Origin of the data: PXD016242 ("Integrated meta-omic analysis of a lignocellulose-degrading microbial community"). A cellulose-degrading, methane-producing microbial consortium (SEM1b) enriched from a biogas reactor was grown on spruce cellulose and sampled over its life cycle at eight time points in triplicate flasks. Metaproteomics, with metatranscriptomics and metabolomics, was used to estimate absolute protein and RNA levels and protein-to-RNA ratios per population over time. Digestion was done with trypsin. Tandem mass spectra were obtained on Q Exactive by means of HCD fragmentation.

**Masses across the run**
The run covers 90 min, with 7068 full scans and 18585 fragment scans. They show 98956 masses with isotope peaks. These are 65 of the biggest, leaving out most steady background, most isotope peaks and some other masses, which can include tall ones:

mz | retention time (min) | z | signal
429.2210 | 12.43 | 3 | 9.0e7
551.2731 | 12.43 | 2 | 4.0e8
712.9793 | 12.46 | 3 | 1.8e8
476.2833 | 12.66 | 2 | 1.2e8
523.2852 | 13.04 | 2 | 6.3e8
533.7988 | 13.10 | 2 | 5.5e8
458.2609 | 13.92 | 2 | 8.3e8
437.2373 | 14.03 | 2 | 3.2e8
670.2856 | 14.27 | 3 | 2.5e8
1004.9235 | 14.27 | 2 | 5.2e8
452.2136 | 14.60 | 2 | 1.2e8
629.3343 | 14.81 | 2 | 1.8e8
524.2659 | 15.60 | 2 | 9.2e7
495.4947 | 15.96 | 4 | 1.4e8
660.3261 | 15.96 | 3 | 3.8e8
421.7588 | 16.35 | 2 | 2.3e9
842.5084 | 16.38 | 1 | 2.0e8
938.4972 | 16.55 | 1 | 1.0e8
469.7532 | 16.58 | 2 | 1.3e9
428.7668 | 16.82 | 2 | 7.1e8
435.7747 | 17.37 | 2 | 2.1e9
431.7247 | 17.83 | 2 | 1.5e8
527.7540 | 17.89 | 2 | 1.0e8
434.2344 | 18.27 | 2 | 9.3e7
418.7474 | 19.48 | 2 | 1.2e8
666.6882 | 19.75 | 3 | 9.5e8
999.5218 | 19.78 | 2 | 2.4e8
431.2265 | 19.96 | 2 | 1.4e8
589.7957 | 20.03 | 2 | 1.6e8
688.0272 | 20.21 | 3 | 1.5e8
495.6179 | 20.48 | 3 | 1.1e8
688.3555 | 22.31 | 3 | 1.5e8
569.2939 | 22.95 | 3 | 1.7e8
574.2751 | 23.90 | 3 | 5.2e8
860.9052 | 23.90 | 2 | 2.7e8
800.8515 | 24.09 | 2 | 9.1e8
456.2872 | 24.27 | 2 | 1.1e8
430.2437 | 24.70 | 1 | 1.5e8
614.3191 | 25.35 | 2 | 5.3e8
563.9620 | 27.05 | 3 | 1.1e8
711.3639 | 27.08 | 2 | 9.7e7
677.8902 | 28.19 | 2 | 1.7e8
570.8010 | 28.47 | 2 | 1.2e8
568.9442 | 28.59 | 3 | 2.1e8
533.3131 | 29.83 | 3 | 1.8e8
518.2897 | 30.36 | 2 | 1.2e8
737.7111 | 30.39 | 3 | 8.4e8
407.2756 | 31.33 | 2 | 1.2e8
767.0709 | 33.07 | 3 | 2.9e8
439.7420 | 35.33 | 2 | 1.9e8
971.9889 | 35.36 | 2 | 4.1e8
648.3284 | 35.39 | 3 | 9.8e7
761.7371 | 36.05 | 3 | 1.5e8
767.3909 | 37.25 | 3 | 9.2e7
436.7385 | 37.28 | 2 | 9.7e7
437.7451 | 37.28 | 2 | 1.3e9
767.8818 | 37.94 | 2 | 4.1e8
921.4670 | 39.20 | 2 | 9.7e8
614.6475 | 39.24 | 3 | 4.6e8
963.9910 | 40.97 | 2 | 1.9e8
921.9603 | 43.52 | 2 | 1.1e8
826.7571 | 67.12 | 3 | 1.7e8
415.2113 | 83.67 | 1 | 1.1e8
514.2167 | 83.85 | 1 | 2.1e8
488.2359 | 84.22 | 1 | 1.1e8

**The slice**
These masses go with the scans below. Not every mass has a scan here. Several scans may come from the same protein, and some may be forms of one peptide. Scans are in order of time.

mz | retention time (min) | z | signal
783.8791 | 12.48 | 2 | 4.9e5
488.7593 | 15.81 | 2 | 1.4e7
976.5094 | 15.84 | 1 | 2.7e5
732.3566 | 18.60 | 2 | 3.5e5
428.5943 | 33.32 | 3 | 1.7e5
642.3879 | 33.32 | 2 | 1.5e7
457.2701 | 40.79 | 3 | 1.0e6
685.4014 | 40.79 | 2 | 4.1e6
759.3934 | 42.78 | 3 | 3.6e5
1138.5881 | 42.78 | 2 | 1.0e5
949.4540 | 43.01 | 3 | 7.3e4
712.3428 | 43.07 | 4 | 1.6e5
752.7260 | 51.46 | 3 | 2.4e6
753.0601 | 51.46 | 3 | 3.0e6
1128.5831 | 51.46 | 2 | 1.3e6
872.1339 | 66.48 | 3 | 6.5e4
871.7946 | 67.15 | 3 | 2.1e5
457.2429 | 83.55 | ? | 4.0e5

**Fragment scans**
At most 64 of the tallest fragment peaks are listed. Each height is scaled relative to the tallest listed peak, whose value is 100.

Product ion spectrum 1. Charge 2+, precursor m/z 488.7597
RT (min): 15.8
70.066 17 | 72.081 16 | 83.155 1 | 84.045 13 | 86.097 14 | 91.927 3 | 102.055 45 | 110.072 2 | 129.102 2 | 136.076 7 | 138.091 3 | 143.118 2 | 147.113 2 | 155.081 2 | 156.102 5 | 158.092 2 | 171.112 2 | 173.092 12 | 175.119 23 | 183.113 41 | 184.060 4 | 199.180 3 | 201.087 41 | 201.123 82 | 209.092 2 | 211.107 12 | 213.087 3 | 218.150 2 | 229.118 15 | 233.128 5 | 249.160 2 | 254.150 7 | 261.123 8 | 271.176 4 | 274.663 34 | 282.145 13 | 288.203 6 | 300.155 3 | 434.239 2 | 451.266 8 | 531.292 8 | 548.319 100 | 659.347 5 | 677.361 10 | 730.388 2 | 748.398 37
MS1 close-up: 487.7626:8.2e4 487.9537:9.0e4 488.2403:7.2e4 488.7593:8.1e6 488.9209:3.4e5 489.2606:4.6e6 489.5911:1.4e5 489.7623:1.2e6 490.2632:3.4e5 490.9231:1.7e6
Candidate: EVAEPYIR, probability 99%
Identified fragments: P immonium at 70.066, V immonium at 72.081, E-H2O immonium at 84.045, L/I immonium at 86.097, a1+ at 102.055, Y immonium at 136.076, VA-CO internal at 143.118, y1-NH3+ at 158.092, VA internal at 171.112, AE-CO internal at 173.092, y1+ at 175.119, AE internal at 201.087, a2+ at 201.123, b2-H2O+ at 211.107, b2+ at 229.118, PY-CO internal at 233.128, PY internal at 261.123, y2-NH3+ at 271.176, y4++ at 274.663, b3-H2O+ at 282.145, y2+ at 288.203, b3+ at 300.155, y3-NH3+ at 434.239, y3+ at 451.266, y4-NH3+ at 531.292, y4+ at 548.319, y5-H2O+ at 659.347, y5+ at 677.361, y6-H2O+ at 730.388, y6+ at 748.398

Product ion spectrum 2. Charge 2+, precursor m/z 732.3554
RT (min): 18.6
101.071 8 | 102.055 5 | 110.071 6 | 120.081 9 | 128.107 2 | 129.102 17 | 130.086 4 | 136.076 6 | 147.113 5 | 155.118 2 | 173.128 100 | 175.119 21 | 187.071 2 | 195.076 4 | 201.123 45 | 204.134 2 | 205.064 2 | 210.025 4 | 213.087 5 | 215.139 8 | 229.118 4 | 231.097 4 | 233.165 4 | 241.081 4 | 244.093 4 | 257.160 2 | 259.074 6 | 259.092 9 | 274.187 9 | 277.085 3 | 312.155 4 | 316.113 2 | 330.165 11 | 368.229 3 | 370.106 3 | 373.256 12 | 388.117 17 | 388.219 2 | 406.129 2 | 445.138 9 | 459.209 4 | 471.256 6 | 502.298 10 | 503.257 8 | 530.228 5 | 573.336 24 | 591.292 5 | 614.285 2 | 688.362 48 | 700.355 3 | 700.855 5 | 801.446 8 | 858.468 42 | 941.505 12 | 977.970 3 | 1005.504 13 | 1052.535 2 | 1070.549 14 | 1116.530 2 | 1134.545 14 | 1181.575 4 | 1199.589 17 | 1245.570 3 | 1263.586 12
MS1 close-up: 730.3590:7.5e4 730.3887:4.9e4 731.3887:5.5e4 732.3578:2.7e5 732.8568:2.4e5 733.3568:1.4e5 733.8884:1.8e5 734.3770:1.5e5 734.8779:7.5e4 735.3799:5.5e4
Candidate: TVEEM(+15.99)GIDAEVVR, probability 99%
Identified fragments: E immonium at 102.055, a2+ at 173.128, y1+ at 175.119, DA internal at 187.071, b2+ at 201.123, M(+15.99)G internal at 205.064, VE internal at 229.118, EE-CO internal at 231.097, EE-H2O internal at 241.081, y2-NH3+ at 257.160, EM(+15.99)-H2O internal at 259.074, EE internal at 259.092, y2+ at 274.187, EM(+15.99) internal at 277.085, b3-H2O+ at 312.155, DAE internal at 316.113, b3+ at 330.165, y3+ at 373.256, EEM(+15.99)-H2O internal at 388.117, EEM(+15.99) internal at 406.129, b4+ at 459.209, y9-CH4SO++ at 471.256, y4+ at 502.298, y9++ at 503.257, y5+ at 573.336, y6+ at 688.362, parent-CH4SO++ at 700.355, parent-CH4SO++ isotope at 700.855, y7+ at 801.446, y8+ at 858.468, y9-CH4SO+ at 941.505, y9+ at 1005.504, y10-CH4SO+ at 1070.549, y10-H2O+ at 1116.530, y10+ at 1134.545, y11-CH4SO+ at 1199.589, y11-H2O+ at 1245.570, y11+ at 1263.586

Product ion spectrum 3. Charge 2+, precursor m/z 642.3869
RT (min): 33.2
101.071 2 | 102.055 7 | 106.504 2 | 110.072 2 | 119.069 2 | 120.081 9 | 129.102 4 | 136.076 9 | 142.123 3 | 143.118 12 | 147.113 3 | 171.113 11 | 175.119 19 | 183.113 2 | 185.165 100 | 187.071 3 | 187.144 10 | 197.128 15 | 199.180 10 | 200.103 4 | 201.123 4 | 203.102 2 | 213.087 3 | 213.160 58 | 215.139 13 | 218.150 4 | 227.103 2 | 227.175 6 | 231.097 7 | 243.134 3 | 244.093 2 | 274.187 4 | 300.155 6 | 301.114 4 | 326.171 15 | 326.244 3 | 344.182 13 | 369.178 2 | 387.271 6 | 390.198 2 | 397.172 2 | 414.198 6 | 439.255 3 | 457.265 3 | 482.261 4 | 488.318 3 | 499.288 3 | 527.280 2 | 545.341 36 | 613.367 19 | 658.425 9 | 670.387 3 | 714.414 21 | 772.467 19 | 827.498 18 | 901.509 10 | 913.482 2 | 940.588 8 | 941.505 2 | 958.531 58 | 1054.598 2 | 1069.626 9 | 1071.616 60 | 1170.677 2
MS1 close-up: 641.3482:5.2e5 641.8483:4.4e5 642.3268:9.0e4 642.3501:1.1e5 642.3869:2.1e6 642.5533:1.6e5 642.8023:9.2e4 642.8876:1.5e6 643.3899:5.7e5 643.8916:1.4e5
Candidate: VILGENIGTLVR, probability 99%
Identified fragments: E immonium at 102.055, LG-CO internal at 143.118, LG internal at 171.113, y1+ at 175.119, a2+ at 185.165, GE internal at 187.071, TL-CO internal at 187.144, TL-H2O internal at 197.128, IL-CO internal at 199.180, b2+ at 213.160, TL internal at 215.139, IL internal at 227.175, EN internal at 244.093, y2+ at 274.187, LGE internal at 300.155, GEN internal at 301.114, b3+ at 326.244, y3+ at 387.271, LGEN internal at 414.198, y4+ at 488.318, y5+ at 545.341, y6+ at 658.425, y7+ at 772.467, y8+ at 901.509, y9-NH3+ at 941.505, y9+ at 958.531, y10-NH3+ at 1054.598, y10+ at 1071.616

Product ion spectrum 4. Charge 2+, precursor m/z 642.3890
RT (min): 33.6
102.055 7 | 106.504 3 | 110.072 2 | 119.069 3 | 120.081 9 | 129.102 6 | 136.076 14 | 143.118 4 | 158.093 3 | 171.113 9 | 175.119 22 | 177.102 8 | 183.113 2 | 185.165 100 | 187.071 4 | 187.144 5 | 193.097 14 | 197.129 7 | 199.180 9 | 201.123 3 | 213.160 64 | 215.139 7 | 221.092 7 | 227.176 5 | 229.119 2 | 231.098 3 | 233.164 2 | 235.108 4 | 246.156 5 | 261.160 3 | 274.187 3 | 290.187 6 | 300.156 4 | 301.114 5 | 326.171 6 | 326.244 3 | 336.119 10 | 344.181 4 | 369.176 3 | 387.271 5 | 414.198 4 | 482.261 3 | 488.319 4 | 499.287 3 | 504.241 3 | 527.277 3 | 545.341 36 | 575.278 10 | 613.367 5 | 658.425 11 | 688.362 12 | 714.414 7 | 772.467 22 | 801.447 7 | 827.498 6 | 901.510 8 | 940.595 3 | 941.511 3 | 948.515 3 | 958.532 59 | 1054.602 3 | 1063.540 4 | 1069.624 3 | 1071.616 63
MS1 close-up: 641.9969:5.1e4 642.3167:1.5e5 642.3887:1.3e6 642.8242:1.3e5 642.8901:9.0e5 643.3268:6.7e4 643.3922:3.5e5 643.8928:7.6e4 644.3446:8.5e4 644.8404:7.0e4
The same precursor as scan 3 and at about the same time. Shared peaks include that scan's y3+, y4+, y5+, y6+, y7+, y8+, y9+ and y10+.
Candidate: VILGENIGTLVR, probability 99%
Identified fragments: E immonium at 102.055, LG-CO internal at 143.118, y1-NH3+ at 158.093, LG internal at 171.113, y1+ at 175.119, a2+ at 185.165, GE internal at 187.071, TL-CO internal at 187.144, TL-H2O internal at 197.129, IL-CO internal at 199.180, b2+ at 213.160, TL internal at 215.139, IL internal at 227.176, y2+ at 274.187, LGE internal at 300.156, GEN internal at 301.114, b3+ at 326.244, y3+ at 387.271, LGEN internal at 414.198, y4+ at 488.319, y5+ at 545.341, y6+ at 658.425, y7+ at 772.467, y8+ at 901.510, y9-NH3+ at 941.511, y9+ at 958.532, y10+ at 1071.616

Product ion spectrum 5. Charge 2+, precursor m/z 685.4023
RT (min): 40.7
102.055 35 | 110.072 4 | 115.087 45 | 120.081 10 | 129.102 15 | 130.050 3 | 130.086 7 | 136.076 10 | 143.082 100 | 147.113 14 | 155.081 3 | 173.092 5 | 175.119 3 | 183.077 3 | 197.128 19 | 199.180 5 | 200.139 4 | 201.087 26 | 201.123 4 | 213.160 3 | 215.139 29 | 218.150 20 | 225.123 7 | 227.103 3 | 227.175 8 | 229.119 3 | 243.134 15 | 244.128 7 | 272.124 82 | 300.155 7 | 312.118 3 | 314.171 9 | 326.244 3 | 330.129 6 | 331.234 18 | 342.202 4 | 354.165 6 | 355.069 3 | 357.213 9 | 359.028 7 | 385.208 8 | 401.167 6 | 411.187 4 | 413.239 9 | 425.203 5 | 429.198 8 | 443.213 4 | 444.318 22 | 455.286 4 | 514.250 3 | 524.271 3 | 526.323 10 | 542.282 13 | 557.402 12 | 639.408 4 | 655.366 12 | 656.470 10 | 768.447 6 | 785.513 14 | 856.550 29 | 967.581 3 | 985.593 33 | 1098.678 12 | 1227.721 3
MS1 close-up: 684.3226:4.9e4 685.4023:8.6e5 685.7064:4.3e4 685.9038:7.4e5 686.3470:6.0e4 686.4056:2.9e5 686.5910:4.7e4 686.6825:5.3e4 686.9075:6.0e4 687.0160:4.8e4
Candidate: AAEIEAEVILLAK, probability 99%
Identified fragments: E immonium at 102.055, a2+ at 115.087, y1-H2O+ at 129.102, y1-NH3+ at 130.086, b2+ at 143.082, y1+ at 147.113, AE-CO internal at 173.092, AE-H2O internal at 183.077, IL-CO internal at 199.180, y2-H2O+ at 200.139, AE internal at 201.087, y2-NH3+ at 201.123, VI internal at 213.160, EI-CO internal at 215.139, y2+ at 218.150, EI-H2O internal at 225.123, IL internal at 227.175, EV internal at 229.119, EI internal at 243.134, a3+ at 244.128, b3+ at 272.124, AEV internal at 300.155, EAE-H2O internal at 312.118, AEI internal at 314.171, VIL internal at 326.244, EAE internal at 330.129, y3+ at 331.234, EVI internal at 342.202, a4+ at 357.213, b4+ at 385.208, AEVI internal at 413.239, EAEV internal at 429.198, AEIE internal at 443.213, y4+ at 444.318, EVIL internal at 455.286, b5+ at 514.250, y5+ at 557.402, y6+ at 656.470, y7+ at 785.513, y8+ at 856.550, y9-H2O+ at 967.581, y9+ at 985.593, y10+ at 1098.678, y11+ at 1227.721

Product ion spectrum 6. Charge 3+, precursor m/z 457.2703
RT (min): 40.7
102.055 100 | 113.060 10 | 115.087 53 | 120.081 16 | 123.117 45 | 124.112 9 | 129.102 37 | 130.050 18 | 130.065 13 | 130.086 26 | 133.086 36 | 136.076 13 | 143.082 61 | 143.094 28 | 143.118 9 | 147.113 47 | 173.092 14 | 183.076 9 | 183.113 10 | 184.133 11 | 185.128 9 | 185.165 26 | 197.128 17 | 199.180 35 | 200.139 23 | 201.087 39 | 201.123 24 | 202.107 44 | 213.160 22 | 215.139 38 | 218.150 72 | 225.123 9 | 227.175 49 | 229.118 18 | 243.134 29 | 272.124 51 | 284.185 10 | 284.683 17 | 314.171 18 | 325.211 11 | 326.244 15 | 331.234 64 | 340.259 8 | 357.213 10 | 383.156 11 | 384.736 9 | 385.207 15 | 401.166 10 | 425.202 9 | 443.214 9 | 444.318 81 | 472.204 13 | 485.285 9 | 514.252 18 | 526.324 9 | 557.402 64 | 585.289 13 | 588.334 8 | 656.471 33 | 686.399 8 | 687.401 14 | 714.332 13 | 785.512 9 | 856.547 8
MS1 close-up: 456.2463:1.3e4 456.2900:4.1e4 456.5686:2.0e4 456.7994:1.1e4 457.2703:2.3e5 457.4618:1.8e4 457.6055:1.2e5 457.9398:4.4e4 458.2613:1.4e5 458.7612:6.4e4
The same neutral mass as scan 5, at another charge and at about the same time. Recurring here: scan 5's y1+, y2+, y3+, y4+, y5+, y6+, y7+ and y8+.
Candidate: AAEIEAEVILLAK, probability 99%
Identified fragments: E immonium at 102.055, a2+ at 115.087, y1-H2O+ at 129.102, y1-NH3+ at 130.086, b2+ at 143.082, y1+ at 147.113, AE-CO internal at 173.092, AE-H2O internal at 183.076, LA internal at 185.128, VI-CO internal at 185.165, IL-CO internal at 199.180, y2-H2O+ at 200.139, AE internal at 201.087, y2-NH3+ at 201.123, VI internal at 213.160, EI-CO internal at 215.139, y2+ at 218.150, EI-H2O internal at 225.123, IL internal at 227.175, EV internal at 229.118, EI internal at 243.134, b3+ at 272.124, AEI internal at 314.171, VIL internal at 326.244, y3+ at 331.234, ILL internal at 340.259, a4+ at 357.213, b4+ at 385.207, AEIE internal at 443.214, y4+ at 444.318, b5+ at 514.252, y5+ at 557.402, b6+ at 585.289, y6+ at 656.471, b7+ at 714.332, y7+ at 785.512, y8+ at 856.547

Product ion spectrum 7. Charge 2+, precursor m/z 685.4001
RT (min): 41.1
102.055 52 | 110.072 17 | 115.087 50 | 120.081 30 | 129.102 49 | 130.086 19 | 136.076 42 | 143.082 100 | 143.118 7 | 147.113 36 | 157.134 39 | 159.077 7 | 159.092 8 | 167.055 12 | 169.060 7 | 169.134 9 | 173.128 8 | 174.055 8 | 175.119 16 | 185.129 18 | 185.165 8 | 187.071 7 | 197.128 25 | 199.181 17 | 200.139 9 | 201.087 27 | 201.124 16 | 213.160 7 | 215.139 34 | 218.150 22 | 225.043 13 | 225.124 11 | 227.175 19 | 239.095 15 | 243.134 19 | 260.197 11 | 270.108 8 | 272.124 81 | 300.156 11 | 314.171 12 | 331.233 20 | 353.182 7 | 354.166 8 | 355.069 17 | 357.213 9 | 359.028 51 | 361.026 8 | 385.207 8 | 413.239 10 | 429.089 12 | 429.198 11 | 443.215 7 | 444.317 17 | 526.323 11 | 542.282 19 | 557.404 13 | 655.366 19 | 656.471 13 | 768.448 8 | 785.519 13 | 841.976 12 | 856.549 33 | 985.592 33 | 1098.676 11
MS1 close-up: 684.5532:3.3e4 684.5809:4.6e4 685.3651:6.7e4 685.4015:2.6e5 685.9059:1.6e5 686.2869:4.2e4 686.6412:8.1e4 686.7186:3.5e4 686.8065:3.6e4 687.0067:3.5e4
Same neutral mass as scan 6, in a different charge state and at about the same time. The peaks in common include scan 6's y1+, y2+, y3+, y4+, y5+, y6+, y7+ and y8+.
Candidate: AAEIEAEVILLAK, probability 99%
Identified fragments: E immonium at 102.055, a2+ at 115.087, y1-H2O+ at 129.102, y1-NH3+ at 130.086, b2+ at 143.082, y1+ at 147.113, y2-H2O+ at 200.139, y2-NH3+ at 201.124, y2+ at 218.150, b3+ at 272.124, AEV internal at 300.156, AEI internal at 314.171, y3+ at 331.233, a4+ at 357.213, b4+ at 385.207, AEVI internal at 413.239, EAEV internal at 429.198, AEIE internal at 443.215, y4+ at 444.317, y5+ at 557.404, y6+ at 656.471, y7+ at 785.519, y8+ at 856.549, y9+ at 985.592, y10+ at 1098.676

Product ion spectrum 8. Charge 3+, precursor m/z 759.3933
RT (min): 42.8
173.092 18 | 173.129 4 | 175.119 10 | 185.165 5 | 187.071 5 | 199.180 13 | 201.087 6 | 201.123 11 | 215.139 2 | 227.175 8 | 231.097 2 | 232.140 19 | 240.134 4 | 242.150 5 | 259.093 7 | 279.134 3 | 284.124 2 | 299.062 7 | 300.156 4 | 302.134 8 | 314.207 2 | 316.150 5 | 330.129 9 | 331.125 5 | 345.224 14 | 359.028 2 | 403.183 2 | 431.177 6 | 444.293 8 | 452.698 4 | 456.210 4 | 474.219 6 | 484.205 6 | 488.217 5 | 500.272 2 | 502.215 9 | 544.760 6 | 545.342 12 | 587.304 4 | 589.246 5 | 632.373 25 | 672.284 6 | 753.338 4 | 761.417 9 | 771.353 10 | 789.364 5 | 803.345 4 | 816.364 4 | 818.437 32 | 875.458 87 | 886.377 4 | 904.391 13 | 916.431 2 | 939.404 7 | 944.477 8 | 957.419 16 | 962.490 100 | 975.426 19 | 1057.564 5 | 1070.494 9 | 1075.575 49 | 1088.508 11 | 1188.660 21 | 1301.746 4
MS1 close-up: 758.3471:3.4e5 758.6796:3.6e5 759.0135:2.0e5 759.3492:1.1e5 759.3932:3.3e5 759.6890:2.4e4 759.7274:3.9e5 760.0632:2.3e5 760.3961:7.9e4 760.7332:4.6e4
Candidate: TAEEASTVDAIIISGGESTVIGR, probability 99%
Identified fragments: b2+ at 173.092, TV-CO internal at 173.129, y1+ at 175.119, DA internal at 187.071, II-CO internal at 199.180, AE internal at 201.087, TV internal at 201.123, II internal at 227.175, EE-CO internal at 231.097, y2+ at 232.140, EE internal at 259.093, b3-H2O+ at 284.124, DAI internal at 300.156, b3+ at 302.134, IIS internal at 314.207, TVD internal at 316.150, AEE internal at 330.129, SGGE internal at 331.125, y3+ at 345.224, a4+ at 403.183, b4+ at 431.177, y4+ at 444.293, a5+ at 474.219, b5-H2O+ at 484.205, b5+ at 502.215, y5+ at 545.342, b6+ at 589.246, y6+ at 632.373, b7-H2O+ at 672.284, y7+ at 761.417, b8-H2O+ at 771.353, b8+ at 789.364, y8+ at 818.437, y9+ at 875.458, b9-H2O+ at 886.377, b9+ at 904.391, y10-H2O+ at 944.477, b10-H2O+ at 957.419, y10+ at 962.490, b10+ at 975.426, y11-H2O+ at 1057.564, b11-H2O+ at 1070.494, y11+ at 1075.575, b11+ at 1088.508, y12+ at 1188.660, y13+ at 1301.746

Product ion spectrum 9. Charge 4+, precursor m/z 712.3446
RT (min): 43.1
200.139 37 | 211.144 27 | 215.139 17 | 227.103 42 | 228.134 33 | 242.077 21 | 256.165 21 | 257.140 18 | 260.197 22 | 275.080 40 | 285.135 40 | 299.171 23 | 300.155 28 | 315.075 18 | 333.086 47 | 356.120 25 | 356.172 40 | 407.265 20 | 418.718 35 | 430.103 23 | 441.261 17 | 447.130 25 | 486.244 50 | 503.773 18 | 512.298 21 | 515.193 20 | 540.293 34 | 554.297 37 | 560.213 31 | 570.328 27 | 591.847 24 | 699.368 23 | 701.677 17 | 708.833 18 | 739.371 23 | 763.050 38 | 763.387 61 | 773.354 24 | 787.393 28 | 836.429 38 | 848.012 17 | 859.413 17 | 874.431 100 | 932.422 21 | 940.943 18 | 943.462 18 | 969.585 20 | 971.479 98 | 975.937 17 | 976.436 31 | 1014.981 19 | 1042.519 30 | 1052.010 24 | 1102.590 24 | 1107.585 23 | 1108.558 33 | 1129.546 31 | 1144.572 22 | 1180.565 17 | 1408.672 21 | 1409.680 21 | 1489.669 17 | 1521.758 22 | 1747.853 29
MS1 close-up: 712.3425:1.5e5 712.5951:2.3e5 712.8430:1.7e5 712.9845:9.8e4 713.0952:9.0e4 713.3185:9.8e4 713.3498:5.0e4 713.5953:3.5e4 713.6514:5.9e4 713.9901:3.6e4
Candidate: DGC(+57.02)NLALAFHPELGEDTGLHEYFIK, probability 99%
Identified fragments: ALA internal at 256.165, y2+ at 260.197, NLA internal at 299.171, ELG internal at 300.155, b3-H2O+ at 315.075, b3+ at 333.086, AFH internal at 356.172, y3+ at 407.265, y6++ at 418.718, b4-NH3+ at 430.103, b4+ at 447.130, y8++ at 503.773, y9++ at 554.297, b5+ at 560.213, y4+ at 570.328, y5+ at 699.368, y18+++ at 701.677, y19+++ at 739.371, y20+++ at 763.050, y20+++ isotope at 763.387, y6+ at 836.429, y15++ at 874.431, y18++ at 1052.010, y9+ at 1107.585, y19++ at 1108.558, y12+ at 1408.672, y12+ isotope at 1409.680, y13+ at 1521.758, y15+ at 1747.853

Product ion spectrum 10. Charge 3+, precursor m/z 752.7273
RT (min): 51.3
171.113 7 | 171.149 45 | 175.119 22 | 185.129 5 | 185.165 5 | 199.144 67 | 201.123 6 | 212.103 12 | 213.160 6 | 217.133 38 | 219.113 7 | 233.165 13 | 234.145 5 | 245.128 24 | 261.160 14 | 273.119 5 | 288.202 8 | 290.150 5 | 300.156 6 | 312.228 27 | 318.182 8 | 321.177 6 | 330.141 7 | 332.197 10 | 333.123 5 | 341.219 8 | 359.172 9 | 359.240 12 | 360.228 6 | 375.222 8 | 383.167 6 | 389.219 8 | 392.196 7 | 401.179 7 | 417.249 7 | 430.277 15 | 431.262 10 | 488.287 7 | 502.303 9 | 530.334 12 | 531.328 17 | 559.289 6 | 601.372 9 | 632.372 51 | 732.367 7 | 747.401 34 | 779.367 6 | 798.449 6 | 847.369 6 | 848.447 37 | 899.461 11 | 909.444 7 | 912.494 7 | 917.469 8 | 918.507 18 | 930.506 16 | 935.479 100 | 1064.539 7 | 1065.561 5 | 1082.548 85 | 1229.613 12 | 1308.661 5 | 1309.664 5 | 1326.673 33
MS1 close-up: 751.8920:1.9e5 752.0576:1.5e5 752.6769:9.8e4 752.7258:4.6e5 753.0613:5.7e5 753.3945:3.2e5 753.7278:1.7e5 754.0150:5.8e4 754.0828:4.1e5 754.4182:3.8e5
Candidate: VVIFAAGTGNPFFSTDTTAALR, probability 99%
Identified fragments: a2+ at 171.149, y1+ at 175.119, AL internal at 185.129, VI-CO internal at 185.165, b2+ at 199.144, NP internal at 212.103, VI internal at 213.160, PF-CO internal at 217.133, FA internal at 219.113, IF-CO internal at 233.165, PF internal at 245.128, IF internal at 261.160, TGN internal at 273.119, y2+ at 288.202, FAA internal at 290.150, b3+ at 312.228, GTGN internal at 330.141, IFA internal at 332.197, NPF internal at 359.172, y3+ at 359.240, VIF internal at 360.228, PFF internal at 392.196, y4+ at 430.277, VIFA internal at 431.262, b5+ at 530.334, y5+ at 531.328, b6+ at 601.372, y6+ at 632.372, y7+ at 747.401, b9-H2O+ at 798.449, y8+ at 848.447, b10-H2O+ at 912.494, y9-H2O+ at 917.469, b10+ at 930.506, y9+ at 935.479, y10-H2O+ at 1064.539, y10+ at 1082.548, y11+ at 1229.613, y12-H2O+ at 1308.661, y12-H2O+ isotope at 1309.664, y12+ at 1326.673

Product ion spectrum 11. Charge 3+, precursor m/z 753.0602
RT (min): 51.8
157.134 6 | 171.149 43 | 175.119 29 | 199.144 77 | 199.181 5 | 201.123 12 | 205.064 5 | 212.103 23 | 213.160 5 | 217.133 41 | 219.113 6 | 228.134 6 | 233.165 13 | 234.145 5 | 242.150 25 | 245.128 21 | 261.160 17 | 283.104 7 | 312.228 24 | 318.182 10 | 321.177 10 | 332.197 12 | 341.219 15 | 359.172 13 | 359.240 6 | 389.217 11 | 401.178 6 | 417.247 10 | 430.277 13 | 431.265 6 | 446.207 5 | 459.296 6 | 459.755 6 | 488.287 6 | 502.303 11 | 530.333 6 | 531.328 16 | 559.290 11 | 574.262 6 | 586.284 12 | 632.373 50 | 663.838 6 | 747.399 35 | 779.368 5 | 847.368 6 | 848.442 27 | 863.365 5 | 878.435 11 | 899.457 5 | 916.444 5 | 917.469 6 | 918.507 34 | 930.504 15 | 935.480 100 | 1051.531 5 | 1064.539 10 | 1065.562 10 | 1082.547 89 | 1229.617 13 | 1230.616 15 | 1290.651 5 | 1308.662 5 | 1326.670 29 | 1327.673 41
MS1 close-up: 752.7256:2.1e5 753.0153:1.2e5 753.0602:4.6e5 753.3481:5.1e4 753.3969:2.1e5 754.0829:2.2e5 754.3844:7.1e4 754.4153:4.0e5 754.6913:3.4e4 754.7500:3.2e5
Candidate: VVIFAAGTGNPFFSTDTTAALR at M+1, probability 99%
Identified fragments: a2+ at 171.149, y1+ at 175.119, b2+ at 199.144, NP internal at 212.103, VI internal at 213.160, PF-CO internal at 217.133, FA internal at 219.113, IF-CO internal at 233.165, PF internal at 245.128, IF internal at 261.160, b3+ at 312.228, IFA internal at 332.197, NPF internal at 359.172, y3+ at 359.240, y4+ at 430.277, VIFA internal at 431.265, b4+ at 459.296, b5+ at 530.333, y5+ at 531.328, y6+ at 632.373, y12++ at 663.838, y7+ at 747.399, y8+ at 848.442, y9-H2O+ at 917.469, b10+ at 930.504, y9+ at 935.480, y10-H2O+ at 1064.539, y10+ at 1082.547, y11+ at 1229.617, y11+ isotope at 1230.616, y12-H2O+ at 1308.662, y12+ at 1326.670, y12+ isotope at 1327.673

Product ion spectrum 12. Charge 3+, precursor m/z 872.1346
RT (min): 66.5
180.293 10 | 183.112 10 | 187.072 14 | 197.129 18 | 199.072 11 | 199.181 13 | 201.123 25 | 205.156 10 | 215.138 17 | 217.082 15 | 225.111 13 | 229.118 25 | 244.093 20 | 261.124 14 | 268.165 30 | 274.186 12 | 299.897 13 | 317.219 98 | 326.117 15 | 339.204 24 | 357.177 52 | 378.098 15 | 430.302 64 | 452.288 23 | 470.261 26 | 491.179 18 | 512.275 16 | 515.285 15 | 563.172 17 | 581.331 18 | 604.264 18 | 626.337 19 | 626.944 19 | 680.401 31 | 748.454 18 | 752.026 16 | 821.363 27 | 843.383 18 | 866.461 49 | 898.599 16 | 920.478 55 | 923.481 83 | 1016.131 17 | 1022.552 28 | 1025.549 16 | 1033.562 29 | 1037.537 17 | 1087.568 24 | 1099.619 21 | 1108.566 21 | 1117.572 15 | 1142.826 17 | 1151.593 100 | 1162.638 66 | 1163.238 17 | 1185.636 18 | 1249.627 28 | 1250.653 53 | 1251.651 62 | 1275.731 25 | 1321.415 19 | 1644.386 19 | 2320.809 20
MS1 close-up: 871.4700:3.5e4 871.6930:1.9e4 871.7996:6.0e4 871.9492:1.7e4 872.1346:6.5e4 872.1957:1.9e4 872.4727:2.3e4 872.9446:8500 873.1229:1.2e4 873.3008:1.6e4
Candidate: APAVLEVGEGVEVLSELDDM(+15.99)IIAVK at M+2, probability 98%
Identified fragments: LS-H2O internal at 183.112, GE internal at 187.072, SE-H2O internal at 199.072, LS internal at 201.123, SE internal at 217.082, EV internal at 229.118, GEG internal at 244.093, PAV internal at 268.165, y3+ at 317.219, b4+ at 339.204, DDM(+15.99) internal at 378.098, y4+ at 430.302, b5+ at 452.288, LDDM(+15.99) internal at 491.179, b6+ at 581.331, b7+ at 680.401, b9+ at 866.461, y8+ at 920.478, b10+ at 923.481, b11+ at 1022.552, y9+ at 1033.562, b12+ at 1151.593, y11-CH4SO+ at 1185.636, y11+ at 1249.627, b13+ at 1250.653, b13+ isotope at 1251.651

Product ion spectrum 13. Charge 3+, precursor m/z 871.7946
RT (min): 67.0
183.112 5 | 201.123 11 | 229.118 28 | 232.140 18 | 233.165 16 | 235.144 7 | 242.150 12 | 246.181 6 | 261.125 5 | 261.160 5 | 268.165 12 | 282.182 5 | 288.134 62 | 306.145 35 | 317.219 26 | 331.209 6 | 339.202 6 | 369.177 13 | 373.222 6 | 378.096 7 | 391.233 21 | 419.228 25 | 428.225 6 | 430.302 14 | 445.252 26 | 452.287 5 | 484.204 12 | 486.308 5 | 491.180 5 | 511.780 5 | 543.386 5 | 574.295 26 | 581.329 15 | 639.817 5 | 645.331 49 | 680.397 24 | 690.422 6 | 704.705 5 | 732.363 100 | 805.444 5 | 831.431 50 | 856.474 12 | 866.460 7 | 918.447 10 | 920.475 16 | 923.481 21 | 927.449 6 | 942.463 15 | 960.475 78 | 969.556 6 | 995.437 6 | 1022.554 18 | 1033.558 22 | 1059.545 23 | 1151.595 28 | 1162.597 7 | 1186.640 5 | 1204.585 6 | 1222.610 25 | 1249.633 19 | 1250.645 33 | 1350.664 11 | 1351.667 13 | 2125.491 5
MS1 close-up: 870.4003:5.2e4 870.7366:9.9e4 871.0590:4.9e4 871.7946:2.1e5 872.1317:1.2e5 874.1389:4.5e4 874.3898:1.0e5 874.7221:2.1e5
Candidate: APAVLEVGEGVEVLSELDDM(+15.99)IIAVK at M+1, probability 98%
Identified fragments: y2+ at 246.181, PAV internal at 268.165, y3+ at 317.219, b4+ at 339.202, DDM(+15.99) internal at 378.096, y4+ at 430.302, b5+ at 452.287, LDDM(+15.99) internal at 491.180, y5+ at 543.386, b6+ at 581.329, b7+ at 680.397, y6+ at 690.422, y7+ at 805.444, y8-CH4SO+ at 856.474, b9+ at 866.460, y8+ at 920.475, b10+ at 923.481, y9-CH4SO+ at 969.556, b11+ at 1022.554, y9+ at 1033.558, b12+ at 1151.595, y10+ at 1162.597, y11+ at 1249.633, y11+ isotope at 1250.645

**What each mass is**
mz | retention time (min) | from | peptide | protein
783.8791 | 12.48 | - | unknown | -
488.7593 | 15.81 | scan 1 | EVAEPYIR | pyrH
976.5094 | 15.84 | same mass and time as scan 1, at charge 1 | EVAEPYIR | pyrH
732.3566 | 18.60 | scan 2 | TVEEM(+15.99)GIDAEVVR | pdxT
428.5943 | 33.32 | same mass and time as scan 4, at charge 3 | VILGENIGTLVR | pyrH
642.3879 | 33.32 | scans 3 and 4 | VILGENIGTLVR | pyrH
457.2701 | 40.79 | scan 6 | AAEIEAEVILLAK | pyrH
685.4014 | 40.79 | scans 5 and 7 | AAEIEAEVILLAK | pyrH
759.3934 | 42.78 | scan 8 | TAEEASTVDAIIISGGESTVIGR | pdxT
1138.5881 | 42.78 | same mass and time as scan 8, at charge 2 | TAEEASTVDAIIISGGESTVIGR | pdxT
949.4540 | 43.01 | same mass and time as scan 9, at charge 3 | DGC(+57.02)NLALAFHPELGEDTGLHEYFIK | pdxT
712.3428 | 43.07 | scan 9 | DGC(+57.02)NLALAFHPELGEDTGLHEYFIK | pdxT
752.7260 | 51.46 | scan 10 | VVIFAAGTGNPFFSTDTTAALR | pyrH
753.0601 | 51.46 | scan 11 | VVIFAAGTGNPFFSTDTTAALR at M+1 | pyrH
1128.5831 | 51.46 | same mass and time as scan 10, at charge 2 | VVIFAAGTGNPFFSTDTTAALR | pyrH
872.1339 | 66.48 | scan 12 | APAVLEVGEGVEVLSELDDM(+15.99)IIAVK at M+2 | pdxT
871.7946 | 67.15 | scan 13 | APAVLEVGEGVEVLSELDDM(+15.99)IIAVK at M+1 | pdxT
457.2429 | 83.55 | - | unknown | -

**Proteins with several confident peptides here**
- Scans 1, 3, 4, 5, 6, 7, 10 and 11: 4 peptides of Uridylate kinase (pyrH, F4LU72, Tepidanaerobacter acetatoxydans). These scans cover residues 107-114, 126-160 and 224-235 of its 237 residues.
- Scans 2, 8, 9, 12 and 13: 4 peptides of Pyridoxal 5'-phosphate synthase subunit PdxT (pdxT, O26292, Methanothermobacter thermautotrophicus). These scans cover residues 23-35, 38-60 and 136-185 of its 192 residues.